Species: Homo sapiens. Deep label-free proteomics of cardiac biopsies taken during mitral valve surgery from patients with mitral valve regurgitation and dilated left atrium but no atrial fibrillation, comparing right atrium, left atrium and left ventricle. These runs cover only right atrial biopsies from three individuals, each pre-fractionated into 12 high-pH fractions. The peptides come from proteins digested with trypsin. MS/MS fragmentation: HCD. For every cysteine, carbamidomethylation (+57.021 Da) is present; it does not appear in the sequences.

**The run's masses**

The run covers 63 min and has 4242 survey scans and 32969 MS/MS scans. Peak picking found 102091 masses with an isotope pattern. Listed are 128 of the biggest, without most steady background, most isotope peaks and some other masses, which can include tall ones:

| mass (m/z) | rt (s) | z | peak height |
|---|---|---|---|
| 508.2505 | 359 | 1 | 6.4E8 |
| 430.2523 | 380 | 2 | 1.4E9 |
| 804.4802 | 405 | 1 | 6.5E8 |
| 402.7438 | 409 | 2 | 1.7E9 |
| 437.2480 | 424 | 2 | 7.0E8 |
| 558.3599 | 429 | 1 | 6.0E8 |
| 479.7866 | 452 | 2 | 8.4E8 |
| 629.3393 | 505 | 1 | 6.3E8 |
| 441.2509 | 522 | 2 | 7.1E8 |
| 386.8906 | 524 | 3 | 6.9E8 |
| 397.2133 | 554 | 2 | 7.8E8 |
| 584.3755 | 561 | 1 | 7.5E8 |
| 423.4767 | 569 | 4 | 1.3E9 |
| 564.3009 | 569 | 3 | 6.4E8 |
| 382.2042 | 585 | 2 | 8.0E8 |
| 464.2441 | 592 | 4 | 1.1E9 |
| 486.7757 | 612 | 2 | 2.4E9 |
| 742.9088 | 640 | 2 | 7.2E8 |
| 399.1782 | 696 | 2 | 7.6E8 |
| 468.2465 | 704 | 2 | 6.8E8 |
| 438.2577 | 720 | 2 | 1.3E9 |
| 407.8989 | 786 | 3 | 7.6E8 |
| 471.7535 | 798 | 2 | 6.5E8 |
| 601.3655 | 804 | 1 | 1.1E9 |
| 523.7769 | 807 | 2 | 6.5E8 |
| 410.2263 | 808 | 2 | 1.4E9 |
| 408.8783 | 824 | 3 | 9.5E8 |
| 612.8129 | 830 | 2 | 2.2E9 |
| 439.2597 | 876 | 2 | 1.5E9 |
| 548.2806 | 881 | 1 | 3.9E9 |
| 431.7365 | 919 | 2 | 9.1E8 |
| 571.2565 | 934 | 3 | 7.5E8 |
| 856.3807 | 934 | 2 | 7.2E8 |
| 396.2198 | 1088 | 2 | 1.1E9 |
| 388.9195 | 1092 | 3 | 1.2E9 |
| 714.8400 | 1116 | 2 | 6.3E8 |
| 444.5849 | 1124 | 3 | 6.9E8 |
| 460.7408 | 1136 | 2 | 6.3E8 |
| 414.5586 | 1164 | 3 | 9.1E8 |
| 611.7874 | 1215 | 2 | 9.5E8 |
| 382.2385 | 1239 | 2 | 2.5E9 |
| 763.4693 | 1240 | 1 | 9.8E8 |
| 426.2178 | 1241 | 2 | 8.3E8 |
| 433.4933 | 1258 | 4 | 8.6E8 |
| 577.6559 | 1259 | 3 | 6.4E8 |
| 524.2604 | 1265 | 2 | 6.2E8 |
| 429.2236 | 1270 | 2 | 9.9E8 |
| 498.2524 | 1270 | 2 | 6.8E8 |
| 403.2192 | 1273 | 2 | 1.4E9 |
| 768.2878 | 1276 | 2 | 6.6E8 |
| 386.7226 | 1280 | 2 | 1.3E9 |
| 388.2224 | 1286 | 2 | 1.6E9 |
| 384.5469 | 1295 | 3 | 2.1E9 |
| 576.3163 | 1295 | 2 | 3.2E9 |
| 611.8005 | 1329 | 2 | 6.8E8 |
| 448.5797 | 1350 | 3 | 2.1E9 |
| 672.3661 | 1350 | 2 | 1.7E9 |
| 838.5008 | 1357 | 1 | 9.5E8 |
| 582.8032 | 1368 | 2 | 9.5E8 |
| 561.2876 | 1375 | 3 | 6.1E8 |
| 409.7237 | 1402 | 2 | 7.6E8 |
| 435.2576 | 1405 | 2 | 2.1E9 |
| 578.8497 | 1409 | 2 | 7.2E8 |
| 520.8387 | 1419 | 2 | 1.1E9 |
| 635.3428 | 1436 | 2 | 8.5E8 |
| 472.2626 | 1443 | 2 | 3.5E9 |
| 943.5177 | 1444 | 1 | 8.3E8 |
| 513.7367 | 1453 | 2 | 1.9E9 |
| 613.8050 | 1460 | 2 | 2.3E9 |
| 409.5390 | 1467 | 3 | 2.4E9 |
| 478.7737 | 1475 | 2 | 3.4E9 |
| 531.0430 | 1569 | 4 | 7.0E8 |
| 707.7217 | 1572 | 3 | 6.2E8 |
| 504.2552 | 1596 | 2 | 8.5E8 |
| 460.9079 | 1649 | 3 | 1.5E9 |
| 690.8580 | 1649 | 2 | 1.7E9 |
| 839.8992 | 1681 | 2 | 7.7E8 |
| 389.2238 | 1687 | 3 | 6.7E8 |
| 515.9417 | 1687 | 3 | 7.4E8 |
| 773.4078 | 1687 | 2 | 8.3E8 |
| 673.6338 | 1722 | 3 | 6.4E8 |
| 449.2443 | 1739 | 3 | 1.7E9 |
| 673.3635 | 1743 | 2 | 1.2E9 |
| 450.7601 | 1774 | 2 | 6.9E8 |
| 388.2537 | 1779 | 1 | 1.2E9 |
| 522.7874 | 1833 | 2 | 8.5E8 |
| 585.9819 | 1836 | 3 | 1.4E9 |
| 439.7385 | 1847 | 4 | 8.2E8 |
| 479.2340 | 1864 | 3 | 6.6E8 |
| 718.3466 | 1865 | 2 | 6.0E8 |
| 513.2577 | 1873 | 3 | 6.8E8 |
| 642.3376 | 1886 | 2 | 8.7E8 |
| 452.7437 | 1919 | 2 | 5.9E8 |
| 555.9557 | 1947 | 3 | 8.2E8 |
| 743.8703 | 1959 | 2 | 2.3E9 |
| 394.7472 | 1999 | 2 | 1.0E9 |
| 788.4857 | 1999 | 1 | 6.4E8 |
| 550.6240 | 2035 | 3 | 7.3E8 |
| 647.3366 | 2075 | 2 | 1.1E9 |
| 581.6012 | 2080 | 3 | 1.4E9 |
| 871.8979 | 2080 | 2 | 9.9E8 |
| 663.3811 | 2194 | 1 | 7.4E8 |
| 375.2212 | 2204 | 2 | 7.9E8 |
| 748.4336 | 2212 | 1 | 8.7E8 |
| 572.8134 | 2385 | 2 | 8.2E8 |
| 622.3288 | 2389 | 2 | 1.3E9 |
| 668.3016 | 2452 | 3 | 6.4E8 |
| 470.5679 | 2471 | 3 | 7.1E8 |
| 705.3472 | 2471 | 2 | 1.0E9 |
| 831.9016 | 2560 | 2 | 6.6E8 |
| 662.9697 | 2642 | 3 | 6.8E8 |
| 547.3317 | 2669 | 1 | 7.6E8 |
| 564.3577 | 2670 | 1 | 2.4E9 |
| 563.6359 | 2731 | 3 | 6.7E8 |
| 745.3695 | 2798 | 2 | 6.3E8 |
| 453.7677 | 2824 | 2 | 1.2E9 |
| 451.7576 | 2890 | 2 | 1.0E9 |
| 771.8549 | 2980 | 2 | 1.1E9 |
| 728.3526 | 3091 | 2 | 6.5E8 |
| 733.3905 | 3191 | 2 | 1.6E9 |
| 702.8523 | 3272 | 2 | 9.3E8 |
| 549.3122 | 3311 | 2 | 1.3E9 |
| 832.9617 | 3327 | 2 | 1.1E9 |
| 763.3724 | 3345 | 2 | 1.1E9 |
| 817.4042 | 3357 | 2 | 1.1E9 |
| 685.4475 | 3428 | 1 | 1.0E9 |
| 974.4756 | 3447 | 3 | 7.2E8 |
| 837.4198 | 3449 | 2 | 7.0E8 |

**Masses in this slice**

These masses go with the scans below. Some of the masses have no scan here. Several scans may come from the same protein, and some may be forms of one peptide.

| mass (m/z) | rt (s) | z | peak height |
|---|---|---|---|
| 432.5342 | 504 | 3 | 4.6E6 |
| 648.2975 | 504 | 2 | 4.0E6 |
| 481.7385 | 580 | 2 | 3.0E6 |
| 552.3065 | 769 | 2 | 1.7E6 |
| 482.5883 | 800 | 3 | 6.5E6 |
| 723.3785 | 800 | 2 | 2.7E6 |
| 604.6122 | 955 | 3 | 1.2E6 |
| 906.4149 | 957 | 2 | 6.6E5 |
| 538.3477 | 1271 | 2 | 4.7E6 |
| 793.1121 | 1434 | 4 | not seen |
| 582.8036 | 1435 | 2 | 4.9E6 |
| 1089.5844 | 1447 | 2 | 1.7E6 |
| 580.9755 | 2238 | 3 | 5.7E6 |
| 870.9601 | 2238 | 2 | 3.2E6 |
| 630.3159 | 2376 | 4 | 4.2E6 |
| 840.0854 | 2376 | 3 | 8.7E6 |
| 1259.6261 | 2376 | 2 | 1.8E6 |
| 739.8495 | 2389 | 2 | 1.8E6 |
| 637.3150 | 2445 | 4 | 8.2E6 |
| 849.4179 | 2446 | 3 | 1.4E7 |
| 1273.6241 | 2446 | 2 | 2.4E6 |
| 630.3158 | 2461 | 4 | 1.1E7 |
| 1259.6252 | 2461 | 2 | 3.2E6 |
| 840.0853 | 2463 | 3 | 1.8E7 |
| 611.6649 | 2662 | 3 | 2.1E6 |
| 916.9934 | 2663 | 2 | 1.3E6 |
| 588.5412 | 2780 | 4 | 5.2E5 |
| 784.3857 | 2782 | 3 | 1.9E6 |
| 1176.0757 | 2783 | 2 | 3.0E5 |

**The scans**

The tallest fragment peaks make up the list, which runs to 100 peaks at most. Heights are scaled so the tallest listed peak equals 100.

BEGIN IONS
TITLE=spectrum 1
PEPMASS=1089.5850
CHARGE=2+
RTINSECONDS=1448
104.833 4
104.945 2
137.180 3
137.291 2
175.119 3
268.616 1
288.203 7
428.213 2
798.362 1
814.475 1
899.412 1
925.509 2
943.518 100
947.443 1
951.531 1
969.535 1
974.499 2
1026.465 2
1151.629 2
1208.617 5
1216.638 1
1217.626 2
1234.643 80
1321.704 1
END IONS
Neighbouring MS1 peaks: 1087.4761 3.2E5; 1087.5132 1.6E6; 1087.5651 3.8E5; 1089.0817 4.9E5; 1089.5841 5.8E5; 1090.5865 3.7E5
Interpretation: TKGPDAASKLPLVTPHTQCR via the M+1 peak (90%)
Peak identities: y1 (175.119) | y6 (798.362) | y7 (899.412) | y10 (1208.617) | y11 (1321.704) | y18++ (974.499) | b10 (969.535) | b10-H2O (951.531)

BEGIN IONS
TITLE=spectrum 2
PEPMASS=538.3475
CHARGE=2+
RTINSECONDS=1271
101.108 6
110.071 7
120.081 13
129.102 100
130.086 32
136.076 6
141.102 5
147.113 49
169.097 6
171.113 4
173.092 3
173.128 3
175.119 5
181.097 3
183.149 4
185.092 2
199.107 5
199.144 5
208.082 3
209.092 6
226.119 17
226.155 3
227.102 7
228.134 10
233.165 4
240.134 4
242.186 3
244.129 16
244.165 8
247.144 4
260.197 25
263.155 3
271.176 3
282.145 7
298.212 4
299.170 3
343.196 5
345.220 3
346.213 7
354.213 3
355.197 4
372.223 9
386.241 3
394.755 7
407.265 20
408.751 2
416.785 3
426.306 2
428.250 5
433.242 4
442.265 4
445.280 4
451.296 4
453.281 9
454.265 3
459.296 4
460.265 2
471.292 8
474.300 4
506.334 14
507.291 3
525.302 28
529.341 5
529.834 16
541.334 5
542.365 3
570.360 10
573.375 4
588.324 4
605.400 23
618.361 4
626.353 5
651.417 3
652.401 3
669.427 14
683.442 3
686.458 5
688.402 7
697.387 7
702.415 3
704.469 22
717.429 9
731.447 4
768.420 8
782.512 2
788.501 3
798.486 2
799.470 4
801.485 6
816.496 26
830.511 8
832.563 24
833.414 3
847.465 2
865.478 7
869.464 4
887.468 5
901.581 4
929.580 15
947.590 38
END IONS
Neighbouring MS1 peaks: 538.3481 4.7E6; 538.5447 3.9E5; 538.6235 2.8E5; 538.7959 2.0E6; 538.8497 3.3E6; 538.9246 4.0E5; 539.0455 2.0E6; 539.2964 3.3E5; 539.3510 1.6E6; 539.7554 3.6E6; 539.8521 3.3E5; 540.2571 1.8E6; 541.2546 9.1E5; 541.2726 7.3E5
Interpretation: KDKVVVFLK (99%)
Peak identities: y1 (147.113) | y2 (260.197) | y3 (407.265) | y4 (506.334) | y5 (605.400) | y6 (704.469) | y7 (832.563) | y7++ (416.785) | y8 (947.590) | y8++ (474.300) | b2 (244.129) | b3 (372.223) | b4 (471.292) | b5 (570.360) | b6 (669.427) | b7 (816.496) | b7++ (408.751) | b8 (929.580) | y1-H2O (129.102) | y1-NH3 (130.086) | y2-H2O (242.186) | b2-H2O (226.119) | b2-NH3 (227.102) | b3-H2O (354.213) | b3-NH3 (355.197) | b4-H2O (453.281) | b4-NH3 (454.265) | b6-H2O (651.417) | b6-NH3 (652.401) | b7-H2O (798.486) | b7-NH3 (799.470) | a1 (101.108) | a5 (542.365) | a7 (788.501) | a8 (901.581) | precursor-H2O++ (529.341) | precursor-NH3++ (529.834) | int VV (199.144) | int VF (247.144) | int VVV (298.212) | int DKV (343.196) | int VVF (346.213) | int KVVV (426.306) | int DKVV (442.265) | int VVVF (445.280) | int VVFL (459.296) | imm. F (120.081)

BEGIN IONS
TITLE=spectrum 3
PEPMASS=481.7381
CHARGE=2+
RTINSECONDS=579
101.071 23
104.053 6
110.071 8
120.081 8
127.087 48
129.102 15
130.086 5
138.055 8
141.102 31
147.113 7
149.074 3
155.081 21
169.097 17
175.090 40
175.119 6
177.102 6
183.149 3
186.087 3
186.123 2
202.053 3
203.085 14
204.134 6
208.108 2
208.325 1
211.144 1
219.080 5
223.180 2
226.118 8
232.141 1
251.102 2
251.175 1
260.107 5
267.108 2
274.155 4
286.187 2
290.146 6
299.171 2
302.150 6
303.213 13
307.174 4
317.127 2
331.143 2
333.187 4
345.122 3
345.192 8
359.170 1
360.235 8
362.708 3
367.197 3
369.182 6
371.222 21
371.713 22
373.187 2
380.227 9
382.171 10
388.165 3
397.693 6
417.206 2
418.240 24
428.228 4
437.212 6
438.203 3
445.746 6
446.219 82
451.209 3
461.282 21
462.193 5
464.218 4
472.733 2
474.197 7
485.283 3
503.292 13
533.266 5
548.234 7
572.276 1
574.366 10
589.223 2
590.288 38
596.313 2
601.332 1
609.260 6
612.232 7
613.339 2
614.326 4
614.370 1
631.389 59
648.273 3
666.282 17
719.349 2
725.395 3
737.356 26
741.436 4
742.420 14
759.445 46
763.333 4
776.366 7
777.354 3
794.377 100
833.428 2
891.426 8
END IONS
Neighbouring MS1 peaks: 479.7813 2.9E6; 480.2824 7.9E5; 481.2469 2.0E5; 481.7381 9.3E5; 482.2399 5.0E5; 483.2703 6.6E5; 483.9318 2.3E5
Interpretation: APGFGDN[+0.9840]RK (99%)
Peak identities: y1 (147.113) | y2 (303.213) | y3 (418.240) | y4 (533.266) | y5 (590.288) | y6 (737.356) | y6++ (369.182) | y7 (794.377) | y7++ (397.693) | y8 (891.426) | y8++ (446.219) | b2 (169.097) | b3 (226.118) | b4 (373.187) | y1-H2O (129.102) | y1-NH3 (130.086) | y2-NH3 (286.187) | y5-H2O (572.276) | y6-H2O (719.349) | y7-H2O (776.366) | y7-NH3 (777.354) | y8-H2O++ (437.212) | b3-H2O (208.108) | a2 (141.102) | a4 (345.192) | precursor-H2O++ (472.733) | int PGF (302.150) | int PGFG (359.170) | int PGFGD (474.197) | int PGFGDN[+0.9840] (589.223) | imm. F (120.081)

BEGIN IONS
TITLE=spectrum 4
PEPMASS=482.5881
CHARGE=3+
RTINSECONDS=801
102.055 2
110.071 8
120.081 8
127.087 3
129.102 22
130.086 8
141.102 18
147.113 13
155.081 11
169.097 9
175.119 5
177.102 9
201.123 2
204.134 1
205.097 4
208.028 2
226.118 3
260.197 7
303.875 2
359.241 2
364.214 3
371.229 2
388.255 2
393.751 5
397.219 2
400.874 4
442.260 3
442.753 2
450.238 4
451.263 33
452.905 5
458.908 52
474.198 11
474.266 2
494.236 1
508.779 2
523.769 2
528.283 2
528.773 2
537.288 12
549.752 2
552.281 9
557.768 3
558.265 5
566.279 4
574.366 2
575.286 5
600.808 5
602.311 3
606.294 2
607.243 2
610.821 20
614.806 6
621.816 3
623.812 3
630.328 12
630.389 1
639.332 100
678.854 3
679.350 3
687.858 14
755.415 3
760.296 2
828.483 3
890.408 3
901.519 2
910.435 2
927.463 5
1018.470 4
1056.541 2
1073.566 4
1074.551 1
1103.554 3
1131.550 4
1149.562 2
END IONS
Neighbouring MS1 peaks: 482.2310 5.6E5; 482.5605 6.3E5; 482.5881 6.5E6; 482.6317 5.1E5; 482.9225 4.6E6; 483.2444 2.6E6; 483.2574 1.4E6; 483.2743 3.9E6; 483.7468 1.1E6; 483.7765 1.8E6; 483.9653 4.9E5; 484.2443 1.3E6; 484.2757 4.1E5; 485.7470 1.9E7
Relative to scan 3, this peptide measures about 483.28 Da heavier. Shared peaks include that scan's b2, b3 and y1. Moved by the same mass, divided by the ion's charge: scan 3's y3 to 901.519 (y7 here), y5 to 1073.566 (y9 here), y6++ to 610.821 (y10++ here), y7++ to 639.332 (y11++ here), y8++ to 687.858 (y12++ here).
Interpretation: APGFGDN[+0.9840]RKNQLK (95%)
Peak identities: y1 (147.113) | y2 (260.197) | y3 (388.255) | y5 (630.389) | y6++ (393.751) | y7 (901.519) | y7++ (451.263) | y8++ (508.779) | y9 (1073.566) | y9++ (537.288) | y10++ (610.821) | y11++ (639.332) | y12++ (687.858) | y12+++ (458.908) | b2 (169.097) | b3 (226.118) | y1-H2O (129.102) | y1-NH3 (130.086) | y3-NH3 (371.229) | y7-NH3++ (442.753) | y9-NH3 (1056.541) | y9-H2O++ (528.283) | y9-NH3++ (528.773) | y10-NH3++ (602.311) | y11-H2O++ (630.328) | y12-H2O++ (678.854) | y12-NH3++ (679.350) | a2 (141.102) | int PG-CO (127.087) | int PG (155.081) | int GF-CO (177.102) | int GF (205.097) | int PGFGD (474.198) | imm. F (120.081)

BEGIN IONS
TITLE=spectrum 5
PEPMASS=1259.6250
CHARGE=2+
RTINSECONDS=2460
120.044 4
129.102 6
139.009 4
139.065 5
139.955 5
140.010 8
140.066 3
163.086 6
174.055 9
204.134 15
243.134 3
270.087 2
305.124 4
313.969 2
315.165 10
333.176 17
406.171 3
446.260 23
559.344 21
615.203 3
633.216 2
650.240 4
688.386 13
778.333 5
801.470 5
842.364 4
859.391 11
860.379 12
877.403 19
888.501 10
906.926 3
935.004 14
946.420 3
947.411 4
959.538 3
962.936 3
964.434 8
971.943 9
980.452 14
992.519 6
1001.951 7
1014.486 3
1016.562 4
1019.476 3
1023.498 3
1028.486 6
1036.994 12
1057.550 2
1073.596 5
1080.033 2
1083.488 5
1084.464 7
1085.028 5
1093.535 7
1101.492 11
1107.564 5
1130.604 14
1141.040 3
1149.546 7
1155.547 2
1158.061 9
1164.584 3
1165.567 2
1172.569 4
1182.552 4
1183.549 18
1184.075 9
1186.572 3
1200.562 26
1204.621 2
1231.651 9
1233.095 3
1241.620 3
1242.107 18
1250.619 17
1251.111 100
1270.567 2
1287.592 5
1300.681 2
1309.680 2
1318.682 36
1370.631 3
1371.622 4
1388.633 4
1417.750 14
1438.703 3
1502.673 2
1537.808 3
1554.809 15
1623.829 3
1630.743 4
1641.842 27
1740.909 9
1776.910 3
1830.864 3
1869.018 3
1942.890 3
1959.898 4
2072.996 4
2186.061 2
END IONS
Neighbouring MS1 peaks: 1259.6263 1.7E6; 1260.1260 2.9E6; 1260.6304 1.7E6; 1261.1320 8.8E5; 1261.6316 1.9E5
Interpretation: W[+3.9949]NTEDKVSHVSTGGGASLELLEGK (90%)
Peak identities: y2 (204.134) | y3 (333.176) | y4 (446.260) | y5 (559.344) | y6 (688.386) | y7 (801.470) | y8 (888.501) | y9 (959.538) | y10 (1016.562) | y12 (1130.604) | y13 (1231.651) | y14 (1318.682) | y15 (1417.750) | y16 (1554.809) | y17 (1641.842) | y18 (1740.909) | y19 (1869.018) | y19++ (935.004) | y20++ (992.519) | y22++ (1107.564) | y23++ (1164.584) | b2 (305.124) | b3 (406.171) | b5 (650.240) | b6 (778.333) | b7 (877.403) | b8 (964.434) | b9 (1101.492) | b10 (1200.562) | b11 (1287.592) | b12 (1388.633) | b14 (1502.673) | b16 (1630.743) | b17++ (859.391) | b18 (1830.864) | b19 (1959.898) | b19++ (980.452) | b20 (2072.996) | b20++ (1036.994) | b21 (2186.061) | b21++ (1093.535) | b22++ (1158.061) | b23++ (1186.572) | y1-H2O (129.102) | y3-H2O (315.165) | y14-H2O (1300.681) | y17-H2O (1623.829) | b5-NH3 (633.216) | b7-NH3 (860.379) | b8-H2O (946.420) | b8-NH3 (947.411) | b9-H2O (1083.488) | b9-NH3 (1084.464) | b10-H2O (1182.552) | b11-NH3 (1270.567) | b12-H2O (1370.631) | b12-NH3 (1371.622) | b18-H2O++ (906.926) | b19-NH3 (1942.890) | b19-NH3++ (971.943) | b20-NH3++ (1028.486) | b21-NH3++ (1085.028) | b22-NH3++ (1149.546) | a1 (163.086) | a10 (1172.569) | precursor-H2O++ (1250.619) | precursor-NH3++ (1251.111) | int LE (243.134)

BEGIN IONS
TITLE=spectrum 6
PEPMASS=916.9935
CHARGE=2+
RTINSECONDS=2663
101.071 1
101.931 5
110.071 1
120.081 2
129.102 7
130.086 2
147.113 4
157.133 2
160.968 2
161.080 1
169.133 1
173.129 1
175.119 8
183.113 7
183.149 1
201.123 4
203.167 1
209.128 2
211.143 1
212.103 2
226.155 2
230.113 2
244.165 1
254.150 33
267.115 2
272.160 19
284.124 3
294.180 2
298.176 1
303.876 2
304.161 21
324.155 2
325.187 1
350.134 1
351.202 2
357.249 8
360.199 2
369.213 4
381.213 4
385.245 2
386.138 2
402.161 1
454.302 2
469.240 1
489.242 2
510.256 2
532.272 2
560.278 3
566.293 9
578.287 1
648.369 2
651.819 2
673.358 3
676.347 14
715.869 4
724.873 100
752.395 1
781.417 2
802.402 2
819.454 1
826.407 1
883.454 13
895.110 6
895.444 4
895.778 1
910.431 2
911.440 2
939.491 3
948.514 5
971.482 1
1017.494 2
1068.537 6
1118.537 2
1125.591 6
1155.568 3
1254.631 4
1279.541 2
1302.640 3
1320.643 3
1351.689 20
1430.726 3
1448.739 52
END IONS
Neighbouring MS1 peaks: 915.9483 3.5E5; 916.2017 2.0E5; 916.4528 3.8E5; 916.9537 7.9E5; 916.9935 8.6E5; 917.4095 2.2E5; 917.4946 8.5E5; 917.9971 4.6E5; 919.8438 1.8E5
Interpretation: LSALPPEGGKPYLESFK (99%)
Peak identities: y1 (147.113) | y2 (294.180) | y3 (381.213) | y4 (510.256) | y7 (883.454) | y10 (1125.591) | y11 (1254.631) | y12 (1351.689) | y12++ (676.347) | y13 (1448.739) | y13++ (724.873) | y14++ (781.417) | b2 (201.123) | b3 (272.160) | b4 (385.245) | y1-H2O (129.102) | y1-NH3 (130.086) | y13-H2O (1430.726) | y13-H2O++ (715.869) | b2-H2O (183.113) | b3-H2O (254.150) | a2 (173.129) | a3 (244.165) | a4 (357.249) | int LP-CO (183.149) | int LP (211.143) | int KP (226.155) | int PEG (284.124) | int PPE (324.155) | int SALP (369.213) | int PEGGK (469.240) | int PPEGGK (566.293) | imm. F (120.081)

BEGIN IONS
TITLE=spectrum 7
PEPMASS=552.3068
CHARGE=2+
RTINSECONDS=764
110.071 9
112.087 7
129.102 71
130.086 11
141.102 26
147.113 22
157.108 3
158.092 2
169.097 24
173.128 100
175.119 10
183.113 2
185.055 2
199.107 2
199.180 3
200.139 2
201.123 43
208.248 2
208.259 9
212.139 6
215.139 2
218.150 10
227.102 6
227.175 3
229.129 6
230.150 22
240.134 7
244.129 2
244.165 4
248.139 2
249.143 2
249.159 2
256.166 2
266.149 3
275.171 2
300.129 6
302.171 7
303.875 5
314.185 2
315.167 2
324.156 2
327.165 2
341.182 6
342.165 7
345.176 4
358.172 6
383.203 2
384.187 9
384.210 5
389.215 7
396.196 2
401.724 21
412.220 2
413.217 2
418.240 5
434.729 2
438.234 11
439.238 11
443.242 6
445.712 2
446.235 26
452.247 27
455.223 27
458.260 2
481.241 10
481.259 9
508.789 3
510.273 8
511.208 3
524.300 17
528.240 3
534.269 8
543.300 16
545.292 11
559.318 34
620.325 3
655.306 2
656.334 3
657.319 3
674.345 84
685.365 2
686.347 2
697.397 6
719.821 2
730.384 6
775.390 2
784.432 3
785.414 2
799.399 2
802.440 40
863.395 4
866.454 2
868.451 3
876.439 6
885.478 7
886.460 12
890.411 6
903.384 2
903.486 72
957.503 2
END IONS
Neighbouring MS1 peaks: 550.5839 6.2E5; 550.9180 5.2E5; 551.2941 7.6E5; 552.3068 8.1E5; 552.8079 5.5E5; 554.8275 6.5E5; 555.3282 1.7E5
Interpretation: SLTKDLGGNAK (99%)
Peak identities: y1 (147.113) | y2 (218.150) | y4 (389.215) | y5 (446.235) | y6 (559.318) | y7 (674.345) | y8 (802.440) | y8++ (401.724) | y9 (903.486) | y9++ (452.247) | y10++ (508.789) | b2 (201.123) | b3 (302.171) | b5 (545.292) | b9 (886.460) | b10 (957.503) | y1-H2O (129.102) | y1-NH3 (130.086) | y2-H2O (200.139) | y3-NH3 (315.167) | y7-H2O (656.334) | y7-NH3 (657.319) | y8-H2O (784.432) | y8-NH3 (785.414) | y9-H2O (885.478) | y9-H2O++ (443.242) | b2-H2O (183.113) | b9-H2O (868.451) | b9-H2O++ (434.729) | a2 (173.128) | precursor-H2O++ (543.300) | int TK-H2O (212.139) | int LT (215.139) | int TK (230.150) | int KD (244.129) | int GGNA (300.129) | int TKD-H2O (327.165) | int TKD (345.176) | int LTKD (458.260)

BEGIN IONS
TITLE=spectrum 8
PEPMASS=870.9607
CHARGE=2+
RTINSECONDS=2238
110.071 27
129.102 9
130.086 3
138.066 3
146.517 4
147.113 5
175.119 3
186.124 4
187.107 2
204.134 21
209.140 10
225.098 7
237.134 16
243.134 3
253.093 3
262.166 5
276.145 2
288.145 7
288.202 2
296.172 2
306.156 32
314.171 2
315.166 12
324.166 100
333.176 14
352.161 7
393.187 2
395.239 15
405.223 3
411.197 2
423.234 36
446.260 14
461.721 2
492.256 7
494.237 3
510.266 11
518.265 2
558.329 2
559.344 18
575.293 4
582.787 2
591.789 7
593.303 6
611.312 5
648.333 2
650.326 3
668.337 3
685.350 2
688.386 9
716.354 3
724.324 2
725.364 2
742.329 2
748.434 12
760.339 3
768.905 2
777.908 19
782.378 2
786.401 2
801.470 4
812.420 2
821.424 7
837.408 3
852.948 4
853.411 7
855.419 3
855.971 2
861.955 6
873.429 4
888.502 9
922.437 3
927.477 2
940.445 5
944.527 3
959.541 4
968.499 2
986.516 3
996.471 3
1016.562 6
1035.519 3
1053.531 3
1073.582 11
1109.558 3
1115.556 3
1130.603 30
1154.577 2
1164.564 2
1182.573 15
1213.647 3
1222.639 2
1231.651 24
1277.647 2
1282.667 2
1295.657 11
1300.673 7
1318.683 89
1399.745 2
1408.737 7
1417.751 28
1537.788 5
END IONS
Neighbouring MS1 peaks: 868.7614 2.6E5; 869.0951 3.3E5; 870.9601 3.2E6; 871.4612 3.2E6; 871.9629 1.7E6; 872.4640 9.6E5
Compared with scan 5, this peptide measures about 777.33 Da lighter. Recurring here: scan 5's y7, y8, y9, y10, y12, y13, y14 and y15. Shifted by that mass: that scan's b8 to 187.107 (b2 here), b9 to 324.166 (b3 here), b10 to 423.234 (b4 here), b11 to 510.266 (b5 here), b12 to 611.312 (b6 here).
Interpretation: VSHVSTGGGASLELLEGK (99%)
Peak identities: y1 (147.113) | y2 (204.134) | y3 (333.176) | y4 (446.260) | y5 (559.344) | y6 (688.386) | y7 (801.470) | y8 (888.502) | y9 (959.541) | y10 (1016.562) | y11 (1073.582) | y12 (1130.603) | y13 (1231.651) | y14 (1318.683) | y15 (1417.751) | y16++ (777.908) | y17++ (821.424) | b2 (187.107) | b3 (324.166) | b4 (423.234) | b5 (510.266) | b6 (611.312) | b7 (668.337) | b9 (782.378) | b10 (853.411) | b11 (940.445) | b12 (1053.531) | b13 (1182.573) | b13++ (591.789) | b14 (1295.657) | b14++ (648.333) | b15 (1408.737) | b16 (1537.788) | y1-H2O (129.102) | y1-NH3 (130.086) | y2-H2O (186.124) | y3-H2O (315.166) | y13-H2O (1213.647) | y14-H2O (1300.673) | y15-H2O (1399.745) | y16-H2O++ (768.905) | y17-H2O++ (812.420) | b3-H2O (306.156) | b4-H2O (405.223) | b5-H2O (492.256) | b6-H2O (593.303) | b7-H2O (650.326) | b11-H2O (922.437) | b11-H2O++ (461.721) | b12-H2O (1035.519) | b12-H2O++ (518.265) | b13-H2O (1164.564) | b13-H2O++ (582.787) | b14-H2O (1277.647) | a3 (296.172) | a4 (395.239) | a13 (1154.577) | precursor-H2O++ (861.955) | int HV-CO (209.140) | int SH (225.098) | int HV (237.134) | int LE (243.134) | int SHVS (411.197) | imm. H (110.071)

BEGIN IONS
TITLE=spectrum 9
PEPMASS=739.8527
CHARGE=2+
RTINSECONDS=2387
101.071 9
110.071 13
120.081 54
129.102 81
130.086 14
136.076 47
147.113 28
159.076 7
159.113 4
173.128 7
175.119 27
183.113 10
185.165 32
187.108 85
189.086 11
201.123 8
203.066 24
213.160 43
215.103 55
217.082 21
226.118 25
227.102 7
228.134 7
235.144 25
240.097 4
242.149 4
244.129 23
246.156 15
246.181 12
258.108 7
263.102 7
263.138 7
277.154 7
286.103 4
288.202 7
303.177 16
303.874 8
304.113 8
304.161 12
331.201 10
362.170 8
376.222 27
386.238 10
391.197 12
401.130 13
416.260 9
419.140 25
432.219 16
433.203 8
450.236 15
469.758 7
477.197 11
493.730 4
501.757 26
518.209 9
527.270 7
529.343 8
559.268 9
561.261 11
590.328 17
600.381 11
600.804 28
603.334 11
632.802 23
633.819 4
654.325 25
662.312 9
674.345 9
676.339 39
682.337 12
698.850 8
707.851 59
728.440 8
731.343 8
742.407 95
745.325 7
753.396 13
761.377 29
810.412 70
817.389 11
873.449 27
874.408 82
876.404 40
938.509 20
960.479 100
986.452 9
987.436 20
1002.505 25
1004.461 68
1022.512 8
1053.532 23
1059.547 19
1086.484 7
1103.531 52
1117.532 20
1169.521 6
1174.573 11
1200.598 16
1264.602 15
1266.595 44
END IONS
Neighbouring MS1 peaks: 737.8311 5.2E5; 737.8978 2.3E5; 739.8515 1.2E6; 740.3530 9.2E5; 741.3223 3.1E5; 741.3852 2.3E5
Interpretation: DVFN[+0.9840]KGYGFGM[+15.9949]VK (99%)
Peak identities: y1 (147.113) | y2 (246.181) | y4 (450.236) | y6 (654.325) | y7 (817.389) | y8 (874.408) | y9 (1002.505) | y9++ (501.757) | y10 (1117.532) | y10++ (559.268) | y11 (1264.602) | y11++ (632.802) | y12++ (682.337) | b2 (215.103) | b3 (362.170) | b4 (477.197) | b6 (662.312) | b10 (1086.484) | y1-H2O (129.102) | y1-NH3 (130.086) | y4-CH4SO (386.238) | y6-CH4SO (590.328) | y7-CH4SO (753.396) | y8-CH4SO (810.412) | y9-CH4SO (938.509) | y9-CH4SO++ (469.758) | y10-CH4SO (1053.532) | y10-CH4SO++ (527.270) | y11-CH4SO (1200.598) | y11-CH4SO++ (600.804) | b11-CH4SO (1169.521) | a2 (187.108) | precursor-CH4SO++ (707.851) | precursor-NH3++ (731.343) | int FN[+0.9840]K (391.197) | imm. F (120.081) | imm. Y (136.076)

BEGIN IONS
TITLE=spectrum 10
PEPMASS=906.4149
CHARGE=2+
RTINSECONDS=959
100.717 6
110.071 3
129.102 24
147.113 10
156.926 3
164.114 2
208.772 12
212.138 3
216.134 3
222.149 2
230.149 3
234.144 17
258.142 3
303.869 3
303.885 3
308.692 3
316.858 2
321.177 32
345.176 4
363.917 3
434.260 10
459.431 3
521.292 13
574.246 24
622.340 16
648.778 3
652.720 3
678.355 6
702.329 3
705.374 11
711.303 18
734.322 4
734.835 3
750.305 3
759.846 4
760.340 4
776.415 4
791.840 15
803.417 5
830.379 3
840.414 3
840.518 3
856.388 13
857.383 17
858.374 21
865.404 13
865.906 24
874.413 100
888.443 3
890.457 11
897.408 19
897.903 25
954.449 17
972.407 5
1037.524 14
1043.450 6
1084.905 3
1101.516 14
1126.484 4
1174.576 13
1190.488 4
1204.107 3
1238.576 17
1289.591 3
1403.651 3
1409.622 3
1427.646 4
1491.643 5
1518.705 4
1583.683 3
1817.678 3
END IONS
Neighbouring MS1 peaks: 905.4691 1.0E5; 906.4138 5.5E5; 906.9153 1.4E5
Interpretation: TKDNDHFNAM[+15.9949]TSLSSK (99%)
Peak identities: y1 (147.113) | y2 (234.144) | y3 (321.177) | y4 (434.260) | y5 (521.292) | y6 (622.340) | y8 (840.414) | y9 (954.449) | y10 (1101.516) | y11 (1238.576) | y13++ (734.322) | y14++ (791.840) | b2 (230.149) | b3 (345.176) | b5 (574.246) | b6 (711.303) | b7 (858.374) | b8 (972.407) | b9 (1043.450) | b10 (1190.488) | b13 (1491.643) | y1-H2O (129.102) | y2-H2O (216.134) | y7-CH4SO (705.374) | y8-CH4SO (776.415) | y9-CH4SO (890.457) | y10-CH4SO (1037.524) | y11-CH4SO (1174.576) | y13-CH4SO (1403.651) | y13-CH4SO++ (702.329) | y14-CH4SO++ (759.846) | b2-H2O (212.138) | b10-CH4SO (1126.484) | b13-CH4SO (1427.646) | a7 (830.379) | precursor-CH4SO++ (874.413) | precursor-H2O++ (897.408) | precursor-NH3++ (897.903) | imm. H (110.071) | y14-CH4SO++ M+1 (760.340)

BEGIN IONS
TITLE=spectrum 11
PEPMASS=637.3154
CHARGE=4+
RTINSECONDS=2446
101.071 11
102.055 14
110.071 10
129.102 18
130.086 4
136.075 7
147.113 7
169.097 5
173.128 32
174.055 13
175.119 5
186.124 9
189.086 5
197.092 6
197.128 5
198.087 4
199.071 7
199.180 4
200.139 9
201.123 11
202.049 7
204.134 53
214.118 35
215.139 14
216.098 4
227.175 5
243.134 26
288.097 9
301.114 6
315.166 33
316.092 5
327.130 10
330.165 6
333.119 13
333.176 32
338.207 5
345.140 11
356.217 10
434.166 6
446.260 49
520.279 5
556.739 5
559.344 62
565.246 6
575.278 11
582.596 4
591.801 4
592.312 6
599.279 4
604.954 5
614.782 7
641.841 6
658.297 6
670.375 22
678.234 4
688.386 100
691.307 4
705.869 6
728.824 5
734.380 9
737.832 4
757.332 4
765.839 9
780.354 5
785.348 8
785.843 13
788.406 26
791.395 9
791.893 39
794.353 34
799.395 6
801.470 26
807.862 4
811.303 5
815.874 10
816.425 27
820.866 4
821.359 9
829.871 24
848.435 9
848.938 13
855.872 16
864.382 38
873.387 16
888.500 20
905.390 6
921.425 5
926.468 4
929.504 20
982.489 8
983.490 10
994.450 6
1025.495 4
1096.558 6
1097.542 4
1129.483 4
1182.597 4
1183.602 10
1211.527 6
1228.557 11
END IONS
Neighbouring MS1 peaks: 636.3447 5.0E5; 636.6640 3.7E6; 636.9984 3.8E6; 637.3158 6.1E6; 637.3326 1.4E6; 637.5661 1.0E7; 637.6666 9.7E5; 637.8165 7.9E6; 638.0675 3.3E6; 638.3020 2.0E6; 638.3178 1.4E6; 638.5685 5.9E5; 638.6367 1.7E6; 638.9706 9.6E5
Against scan 5, this peptide measures about 28.00 Da heavier. The peaks in common include scan 5's y2, y3, y4, y5, y6, y7 and y8. Moved by the same mass: scan 5's b2 to 333.119, b3 to 434.166, b5 to 678.234, b7 to 905.390, b9 to 1129.483.
Interpretation: W[+31.9898]NTEDKVSHVSTGGGASLELLEGK (90%)
Peak identities: y1 (147.113) | y2 (204.134) | y3 (333.176) | y4 (446.260) | y5 (559.344) | y6 (688.386) | y7 (801.470) | y8 (888.500) | b2 (333.119) | b3 (434.166) | b5 (678.234) | b7 (905.390) | b9 (1129.483) | b9++ (565.246) | b10 (1228.557) | b10++ (614.782) | b11++ (658.297) | b14++ (765.839) | b15++ (794.353) | b16++ (829.871) | b17++ (873.387) | b17+++ (582.596) | b19++ (994.450) | y1-H2O (129.102) | y1-NH3 (130.086) | y2-H2O (186.124) | y3-H2O (315.166) | y6-H2O (670.375) | b2-NH3 (316.092) | b9-NH3++ (556.739) | b10-NH3 (1211.527) | b13-NH3++ (728.824) | b14-NH3++ (757.332) | b15-H2O++ (785.348) | b15-NH3++ (785.843) | b16-H2O++ (820.866) | b16-NH3++ (821.359) | b17-H2O++ (864.382) | b18-NH3++ (921.425) | int SL-CO (173.128) | int ST (189.086) | int NT-H2O (198.087) | int LL-CO (199.180) | int SL (201.123) | int LE-CO (215.139) | int NT (216.098) | int LL (227.175) | int LE (243.134) | int NTE-H2O (327.130) | int SLE (330.165) | int LEL-H2O (338.207) | int NTE (345.140) | int LEL (356.217) | imm. E (102.055) | imm. H (110.071)

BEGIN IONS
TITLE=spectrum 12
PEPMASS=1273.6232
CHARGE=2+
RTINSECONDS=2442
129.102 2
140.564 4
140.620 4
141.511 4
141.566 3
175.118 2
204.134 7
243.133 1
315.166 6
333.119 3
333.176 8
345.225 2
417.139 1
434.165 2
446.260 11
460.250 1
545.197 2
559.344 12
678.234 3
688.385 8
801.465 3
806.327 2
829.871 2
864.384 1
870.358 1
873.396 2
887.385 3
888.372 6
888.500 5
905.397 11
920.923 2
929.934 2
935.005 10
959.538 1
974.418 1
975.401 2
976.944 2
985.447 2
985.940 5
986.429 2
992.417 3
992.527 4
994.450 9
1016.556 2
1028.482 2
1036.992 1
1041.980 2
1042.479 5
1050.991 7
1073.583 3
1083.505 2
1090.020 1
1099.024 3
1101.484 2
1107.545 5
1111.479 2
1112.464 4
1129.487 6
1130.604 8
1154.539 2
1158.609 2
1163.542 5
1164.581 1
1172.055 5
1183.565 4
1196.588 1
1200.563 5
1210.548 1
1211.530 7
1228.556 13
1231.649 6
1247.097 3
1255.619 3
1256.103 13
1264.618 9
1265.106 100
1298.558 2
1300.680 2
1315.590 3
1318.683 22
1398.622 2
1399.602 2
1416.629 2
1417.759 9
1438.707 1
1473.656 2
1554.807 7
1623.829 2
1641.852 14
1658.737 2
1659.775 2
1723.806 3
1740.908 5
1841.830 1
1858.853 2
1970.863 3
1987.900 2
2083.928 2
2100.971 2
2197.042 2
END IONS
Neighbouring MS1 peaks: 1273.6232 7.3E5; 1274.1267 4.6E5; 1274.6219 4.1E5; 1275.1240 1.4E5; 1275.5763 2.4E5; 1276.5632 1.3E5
Same neutral mass as scan 11, at another charge and at about the same time. Recurring here: scan 11's b19++, y2, y3, y4, y5, y6, y7 and y8.
Interpretation: W[+31.9898]NTEDKVSHVSTGGGASLELLEGK (90%)
Peak identities: y2 (204.134) | y3 (333.176) | y4 (446.260) | y5 (559.344) | y6 (688.385) | y7 (801.465) | y8 (888.500) | y9 (959.538) | y10 (1016.556) | y11 (1073.583) | y12 (1130.604) | y13 (1231.649) | y14 (1318.683) | y15 (1417.759) | y16 (1554.807) | y17 (1641.852) | y18 (1740.908) | y19++ (935.005) | y20++ (992.527) | y23++ (1164.581) | b2 (333.119) | b3 (434.165) | b5 (678.234) | b6 (806.327) | b7 (905.397) | b9 (1129.487) | b10 (1228.556) | b11 (1315.590) | b12 (1416.629) | b13 (1473.656) | b16 (1658.737) | b16++ (829.871) | b17++ (873.396) | b18 (1858.853) | b18++ (929.934) | b19 (1987.900) | b19++ (994.450) | b20 (2100.971) | b20++ (1050.991) | b21++ (1107.545) | b22++ (1172.055) | b23++ (1200.563) | y1-H2O (129.102) | y3-H2O (315.166) | y14-H2O (1300.680) | y17-H2O (1623.829) | b3-NH3 (417.139) | b4-H2O (545.197) | b7-H2O (887.385) | b7-NH3 (888.372) | b8-H2O (974.418) | b8-NH3 (975.401) | b9-H2O (1111.479) | b9-NH3 (1112.464) | b10-H2O (1210.548) | b10-NH3 (1211.530) | b11-NH3 (1298.558) | b12-H2O (1398.622) | b12-NH3 (1399.602) | b17-H2O++ (864.384) | b18-NH3 (1841.830) | b18-H2O++ (920.923) | b19-NH3 (1970.863) | b19-H2O++ (985.447) | b19-NH3++ (985.940) | b20-H2O++ (1041.980) | b20-NH3++ (1042.479) | b21-NH3 (2197.042) | b21-NH3++ (1099.024) | b22-NH3++ (1163.542) | precursor-H2O++ (1264.618) | precursor-NH3++ (1265.106) | int LE (243.133)

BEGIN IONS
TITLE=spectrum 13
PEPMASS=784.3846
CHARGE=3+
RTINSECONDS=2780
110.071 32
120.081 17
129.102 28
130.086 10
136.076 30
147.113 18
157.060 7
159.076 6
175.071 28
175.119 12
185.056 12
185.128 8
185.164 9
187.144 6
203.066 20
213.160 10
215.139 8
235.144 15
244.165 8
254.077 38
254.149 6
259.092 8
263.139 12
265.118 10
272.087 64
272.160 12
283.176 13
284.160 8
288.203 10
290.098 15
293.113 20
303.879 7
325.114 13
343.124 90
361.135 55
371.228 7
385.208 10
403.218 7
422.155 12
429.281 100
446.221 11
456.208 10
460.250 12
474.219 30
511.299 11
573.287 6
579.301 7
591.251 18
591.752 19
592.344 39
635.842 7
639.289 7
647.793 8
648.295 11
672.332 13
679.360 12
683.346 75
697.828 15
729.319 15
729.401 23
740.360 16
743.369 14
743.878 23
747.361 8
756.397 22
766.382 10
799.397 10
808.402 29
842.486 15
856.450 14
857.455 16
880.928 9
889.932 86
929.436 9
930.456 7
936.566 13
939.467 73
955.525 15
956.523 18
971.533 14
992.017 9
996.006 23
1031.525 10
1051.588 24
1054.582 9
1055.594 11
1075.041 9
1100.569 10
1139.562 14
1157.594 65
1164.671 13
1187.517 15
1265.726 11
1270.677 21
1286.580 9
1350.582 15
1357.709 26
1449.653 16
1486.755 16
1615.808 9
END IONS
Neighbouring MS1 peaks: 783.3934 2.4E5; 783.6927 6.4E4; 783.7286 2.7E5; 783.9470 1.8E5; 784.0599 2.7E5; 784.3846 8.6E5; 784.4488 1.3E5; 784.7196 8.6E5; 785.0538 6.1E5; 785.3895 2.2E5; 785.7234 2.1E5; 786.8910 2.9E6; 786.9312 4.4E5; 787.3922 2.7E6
Interpretation: DSSAIVYEESLGEEIHYPGKK (99%)
Peak identities: y1 (147.113) | y4 (429.281) | y5 (592.344) | y6 (729.401) | y7 (842.486) | y8 (971.533) | y9 (1100.569) | y10 (1157.594) | y10++ (579.301) | y11 (1270.677) | y11++ (635.842) | y12 (1357.709) | y12++ (679.360) | y13 (1486.755) | y13++ (743.878) | y14 (1615.808) | y14++ (808.402) | y15++ (889.932) | y16++ (939.467) | y17++ (996.006) | y18++ (1031.525) | y19++ (1075.041) | b2 (203.066) | b3 (290.098) | b4 (361.135) | b5 (474.219) | b6 (573.287) | y1-H2O (129.102) | y1-NH3 (130.086) | y14-H2O++ (799.397) | y15-H2O++ (880.928) | y16-H2O++ (930.456) | b2-H2O (185.056) | b3-H2O (272.087) | b4-H2O (343.124) | b5-H2O (456.208) | a2 (175.071) | a5 (446.221) | int SA (159.076) | int AI (185.128) | int IV-CO (185.164) | int IV (213.160) | int VY-CO (235.144) | int SAI-H2O (254.149) | int EE (259.092) | int VY (263.139) | int YE-CO (265.118) | int SAI (272.160) | int PGK (283.176) | int YE (293.113) | int SAIV (371.228) | int YEE (422.155) | imm. H (110.071) | imm. Y (136.076)

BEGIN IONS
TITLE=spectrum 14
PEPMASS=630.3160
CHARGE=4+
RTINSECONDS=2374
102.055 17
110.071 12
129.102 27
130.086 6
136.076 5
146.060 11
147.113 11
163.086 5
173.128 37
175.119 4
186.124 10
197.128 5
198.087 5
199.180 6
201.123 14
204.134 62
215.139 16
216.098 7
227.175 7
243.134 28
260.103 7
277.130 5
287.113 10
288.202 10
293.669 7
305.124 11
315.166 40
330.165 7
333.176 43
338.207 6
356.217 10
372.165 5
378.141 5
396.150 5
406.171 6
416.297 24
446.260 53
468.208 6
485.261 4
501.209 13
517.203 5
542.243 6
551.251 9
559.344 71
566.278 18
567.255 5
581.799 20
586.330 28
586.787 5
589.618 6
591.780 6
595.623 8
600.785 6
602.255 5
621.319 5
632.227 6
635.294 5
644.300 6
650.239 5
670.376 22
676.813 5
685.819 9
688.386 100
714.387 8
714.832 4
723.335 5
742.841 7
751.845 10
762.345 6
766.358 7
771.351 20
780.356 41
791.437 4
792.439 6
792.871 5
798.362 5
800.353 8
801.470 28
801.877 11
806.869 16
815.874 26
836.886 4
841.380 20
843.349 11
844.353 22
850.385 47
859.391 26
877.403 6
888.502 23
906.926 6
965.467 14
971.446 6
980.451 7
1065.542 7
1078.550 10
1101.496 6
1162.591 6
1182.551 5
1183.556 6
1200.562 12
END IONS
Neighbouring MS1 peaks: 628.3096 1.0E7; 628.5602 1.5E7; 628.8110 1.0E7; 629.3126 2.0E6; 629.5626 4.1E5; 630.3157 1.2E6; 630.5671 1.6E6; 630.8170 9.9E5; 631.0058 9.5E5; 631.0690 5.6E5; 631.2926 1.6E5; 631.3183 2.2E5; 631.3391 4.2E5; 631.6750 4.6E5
Same neutral mass as scan 5, in a different charge state. Recurring here: that scan's b19++, y2, y3, y4, y5, y6, y7 and y8.
Interpretation: W[+3.9949]NTEDKVSHVSTGGGASLELLEGK (85%)
Peak identities: y1 (147.113) | y2 (204.134) | y3 (333.176) | y4 (446.260) | y5 (559.344) | y6 (688.386) | y7 (801.470) | y8 (888.502) | b2 (305.124) | b3 (406.171) | b5 (650.239) | b7 (877.403) | b9 (1101.496) | b9++ (551.251) | b10 (1200.562) | b10++ (600.785) | b11++ (644.300) | b13++ (723.335) | b14++ (751.845) | b15++ (780.356) | b16++ (815.874) | b17++ (859.391) | b19++ (980.451) | y1-H2O (129.102) | y1-NH3 (130.086) | y2-H2O (186.124) | y3-H2O (315.166) | y6-H2O (670.376) | b2-H2O (287.113) | b4-H2O (517.203) | b5-H2O (632.227) | b9-H2O++ (542.243) | b10-H2O (1182.551) | b10-H2O++ (591.780) | b11-H2O++ (635.294) | b12-H2O++ (685.819) | b14-H2O++ (742.841) | b15-H2O++ (771.351) | b16-H2O++ (806.869) | b17-H2O++ (850.385) | b18-H2O++ (906.926) | b19-H2O++ (971.446) | a1 (163.086) | a2 (277.130) | int SL-CO (173.128) | int NT-H2O (198.087) | int LL-CO (199.180) | int SL (201.123) | int LE-CO (215.139) | int NT (216.098) | int LL (227.175) | int LE (243.134) | int SLE (330.165) | int LEL-H2O (338.207) | int LEL (356.217) | int ELLE (485.261) | imm. E (102.055) | imm. H (110.071) | b10-H2O M+1 (1183.556)

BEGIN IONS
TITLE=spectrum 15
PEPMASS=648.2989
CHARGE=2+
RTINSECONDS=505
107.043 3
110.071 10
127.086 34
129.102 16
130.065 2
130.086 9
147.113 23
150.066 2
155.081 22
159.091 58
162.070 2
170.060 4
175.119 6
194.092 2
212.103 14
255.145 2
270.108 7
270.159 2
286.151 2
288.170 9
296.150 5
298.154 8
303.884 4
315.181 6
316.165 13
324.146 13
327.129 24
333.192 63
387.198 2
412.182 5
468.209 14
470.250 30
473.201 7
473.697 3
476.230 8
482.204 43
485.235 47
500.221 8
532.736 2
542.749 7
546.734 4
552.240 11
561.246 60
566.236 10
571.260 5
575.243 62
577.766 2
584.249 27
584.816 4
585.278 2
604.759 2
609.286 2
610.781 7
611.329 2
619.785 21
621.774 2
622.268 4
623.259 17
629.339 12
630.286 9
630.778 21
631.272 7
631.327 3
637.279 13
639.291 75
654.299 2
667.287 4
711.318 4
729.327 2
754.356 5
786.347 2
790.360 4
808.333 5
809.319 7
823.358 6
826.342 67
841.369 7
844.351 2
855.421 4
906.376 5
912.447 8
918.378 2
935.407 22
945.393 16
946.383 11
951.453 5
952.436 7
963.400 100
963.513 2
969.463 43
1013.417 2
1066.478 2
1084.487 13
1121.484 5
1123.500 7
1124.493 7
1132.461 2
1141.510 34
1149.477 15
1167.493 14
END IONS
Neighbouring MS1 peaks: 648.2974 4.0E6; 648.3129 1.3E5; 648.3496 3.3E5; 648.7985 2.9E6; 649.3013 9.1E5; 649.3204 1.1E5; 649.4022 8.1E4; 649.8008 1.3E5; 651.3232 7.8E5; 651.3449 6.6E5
Interpretation: GPGDGGNRDHWK (99%)
Peak identities: y1 (147.113) | y2 (333.192) | y3 (470.250) | y4 (585.278) | y6 (855.421) | y7 (912.447) | y8 (969.463) | y8++ (485.235) | y9 (1084.487) | y9++ (542.749) | y10 (1141.510) | y10++ (571.260) | y11++ (619.785) | b2 (155.081) | b3 (212.103) | b4 (327.129) | b8 (711.318) | b9 (826.342) | b10 (963.400) | b10++ (482.204) | b11 (1149.477) | b11++ (575.243) | y1-H2O (129.102) | y1-NH3 (130.086) | y2-H2O (315.181) | y2-NH3 (316.165) | y8-H2O (951.453) | y8-NH3 (952.436) | y8-H2O++ (476.230) | y9-H2O (1066.478) | y10-H2O (1123.500) | y10-NH3 (1124.493) | y11-H2O++ (610.781) | b3-H2O (194.092) | b9-H2O (808.333) | b9-NH3 (809.319) | b10-H2O (945.393) | b10-NH3 (946.383) | b10-H2O++ (473.201) | b11-NH3 (1132.461) | b11-H2O++ (566.236) | a2 (127.086) | a10 (935.407) | a11 (1121.484) | precursor-H2O++ (639.291) | int PGD (270.108) | int HW-CO (296.150) | int HW (324.146) | imm. H (110.071) | imm. W (159.091)

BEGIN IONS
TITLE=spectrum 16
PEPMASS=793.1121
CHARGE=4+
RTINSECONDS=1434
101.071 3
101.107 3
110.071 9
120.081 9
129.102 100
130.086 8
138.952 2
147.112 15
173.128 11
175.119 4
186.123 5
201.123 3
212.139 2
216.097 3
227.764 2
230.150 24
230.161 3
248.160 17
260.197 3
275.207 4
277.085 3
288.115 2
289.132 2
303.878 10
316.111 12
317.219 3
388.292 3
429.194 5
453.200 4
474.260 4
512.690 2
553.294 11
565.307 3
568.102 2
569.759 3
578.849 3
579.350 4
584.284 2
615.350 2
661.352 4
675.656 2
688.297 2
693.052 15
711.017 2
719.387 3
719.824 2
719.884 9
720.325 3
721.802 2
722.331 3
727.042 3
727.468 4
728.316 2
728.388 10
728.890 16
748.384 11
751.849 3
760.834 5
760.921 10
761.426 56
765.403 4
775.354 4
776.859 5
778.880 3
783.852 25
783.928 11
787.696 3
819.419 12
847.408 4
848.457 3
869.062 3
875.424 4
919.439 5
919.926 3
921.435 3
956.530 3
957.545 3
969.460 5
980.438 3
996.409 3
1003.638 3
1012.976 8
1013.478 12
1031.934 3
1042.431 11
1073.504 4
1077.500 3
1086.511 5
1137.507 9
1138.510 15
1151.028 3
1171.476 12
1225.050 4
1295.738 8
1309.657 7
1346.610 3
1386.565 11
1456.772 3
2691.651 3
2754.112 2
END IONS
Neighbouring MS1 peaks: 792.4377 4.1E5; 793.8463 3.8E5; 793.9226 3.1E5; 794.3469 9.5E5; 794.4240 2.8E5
Interpretation: TKSCSGVM[+15.9949]EFSTSGHAYTDTGKASGNLETK via the M+2 peak (90%)
Peak identities: y1 (147.112) | y2 (248.160) | y6 (661.352) | y7 (748.384) | y8 (819.419) | y9++ (474.260) | y11++ (553.294) | y17++ (875.424) | y19++ (969.460) | y20++ (1012.976) | y20+++ (675.656) | y21++ (1086.511) | y22++ (1151.028) | b2 (230.150) | b7 (720.325) | b9 (996.409) | b19++ (1031.934) | y1-H2O (129.102) | y1-NH3 (130.086) | y21-H2O++ (1077.500) | b2-H2O (212.139) | int ASG (216.097) | imm. K (101.107) | imm. H (110.071) | imm. F (120.081) | y20++ M+1 (1013.478)

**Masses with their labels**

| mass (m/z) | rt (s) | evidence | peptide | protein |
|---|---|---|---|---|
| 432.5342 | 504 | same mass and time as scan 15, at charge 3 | GPGDGGNRDHWK | EIF4B |
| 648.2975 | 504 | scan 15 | GPGDGGNRDHWK | EIF4B |
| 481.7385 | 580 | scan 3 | APGFGDN[+0.9840]RK | HSPD1 |
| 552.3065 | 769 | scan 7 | SLTKDLGGNAK | IDH3A |
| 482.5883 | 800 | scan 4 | APGFGDN[+0.9840]RKNQLK | HSPD1 |
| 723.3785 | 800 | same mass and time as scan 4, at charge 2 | APGFGDN[+0.9840]RKNQLK | HSPD1 |
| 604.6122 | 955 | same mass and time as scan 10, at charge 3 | TKDNDHFNAM[+15.9949]TSLSSK | VPS13A |
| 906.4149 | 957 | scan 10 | TKDNDHFNAM[+15.9949]TSLSSK | VPS13A |
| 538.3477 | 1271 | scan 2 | KDKVVVFLK | GLRX5 |
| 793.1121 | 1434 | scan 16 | TKSCSGVM[+15.9949]EFSTSGHAYTDTGKASGNLETK via the M+2 peak | a variant or close relative of VDAC3 |
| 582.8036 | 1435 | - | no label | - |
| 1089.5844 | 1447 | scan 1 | TKGPDAASKLPLVTPHTQCR via the M+1 peak | PSMC1 |
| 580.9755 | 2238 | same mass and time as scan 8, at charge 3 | VSHVSTGGGASLELLEGK | PGK1 (or a close relative) |
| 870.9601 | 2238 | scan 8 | VSHVSTGGGASLELLEGK | PGK1 (or a close relative) |
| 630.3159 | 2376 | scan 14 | W[+3.9949]NTEDKVSHVSTGGGASLELLEGK | PGK1 (or a close relative) |
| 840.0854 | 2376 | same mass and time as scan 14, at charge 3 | W[+3.9949]NTEDKVSHVSTGGGASLELLEGK | PGK1 (or a close relative) |
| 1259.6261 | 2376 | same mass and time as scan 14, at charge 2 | W[+3.9949]NTEDKVSHVSTGGGASLELLEGK | PGK1 (or a close relative) |
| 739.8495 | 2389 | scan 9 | DVFN[+0.9840]KGYGFGM[+15.9949]VK | VDAC3 |
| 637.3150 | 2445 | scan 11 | W[+31.9898]NTEDKVSHVSTGGGASLELLEGK | PGK1 (or a close relative) |
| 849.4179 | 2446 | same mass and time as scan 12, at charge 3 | W[+31.9898]NTEDKVSHVSTGGGASLELLEGK | PGK1 (or a close relative) |
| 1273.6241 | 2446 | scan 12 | W[+31.9898]NTEDKVSHVSTGGGASLELLEGK | PGK1 (or a close relative) |
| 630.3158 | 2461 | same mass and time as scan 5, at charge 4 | W[+3.9949]NTEDKVSHVSTGGGASLELLEGK | PGK1 (or a close relative) |
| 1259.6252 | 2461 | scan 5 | W[+3.9949]NTEDKVSHVSTGGGASLELLEGK | PGK1 (or a close relative) |
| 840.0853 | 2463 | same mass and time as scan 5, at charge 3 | W[+3.9949]NTEDKVSHVSTGGGASLELLEGK | PGK1 (or a close relative) |
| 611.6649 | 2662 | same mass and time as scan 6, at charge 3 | LSALPPEGGKPYLESFK | RTN4 |
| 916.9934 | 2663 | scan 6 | LSALPPEGGKPYLESFK | RTN4 |
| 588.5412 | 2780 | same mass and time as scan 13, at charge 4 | DSSAIVYEESLGEEIHYPGKK | TTN |
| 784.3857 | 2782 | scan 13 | DSSAIVYEESLGEEIHYPGKK | TTN |
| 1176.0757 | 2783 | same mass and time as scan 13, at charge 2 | DSSAIVYEESLGEEIHYPGKK | TTN |

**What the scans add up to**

- Scans 3 and 4: 2 peptides of 60 kDa heat shock protein, mitochondrial (HSPD1, P10809). These scans cover residues 302-314 of its 573 residues.
- Scans 5, 8, 11, 12 and 14: 2 peptides of Phosphoglycerate kinase 1 (PGK1, P00558). These scans cover residues 383-406 of its 417 residues. Each could also come from a close relative.
- Scans 9 and 16: 2 peptides of Non-selective voltage-gated ion channel VDAC3 (VDAC3, Q9Y277) or of its close relatives.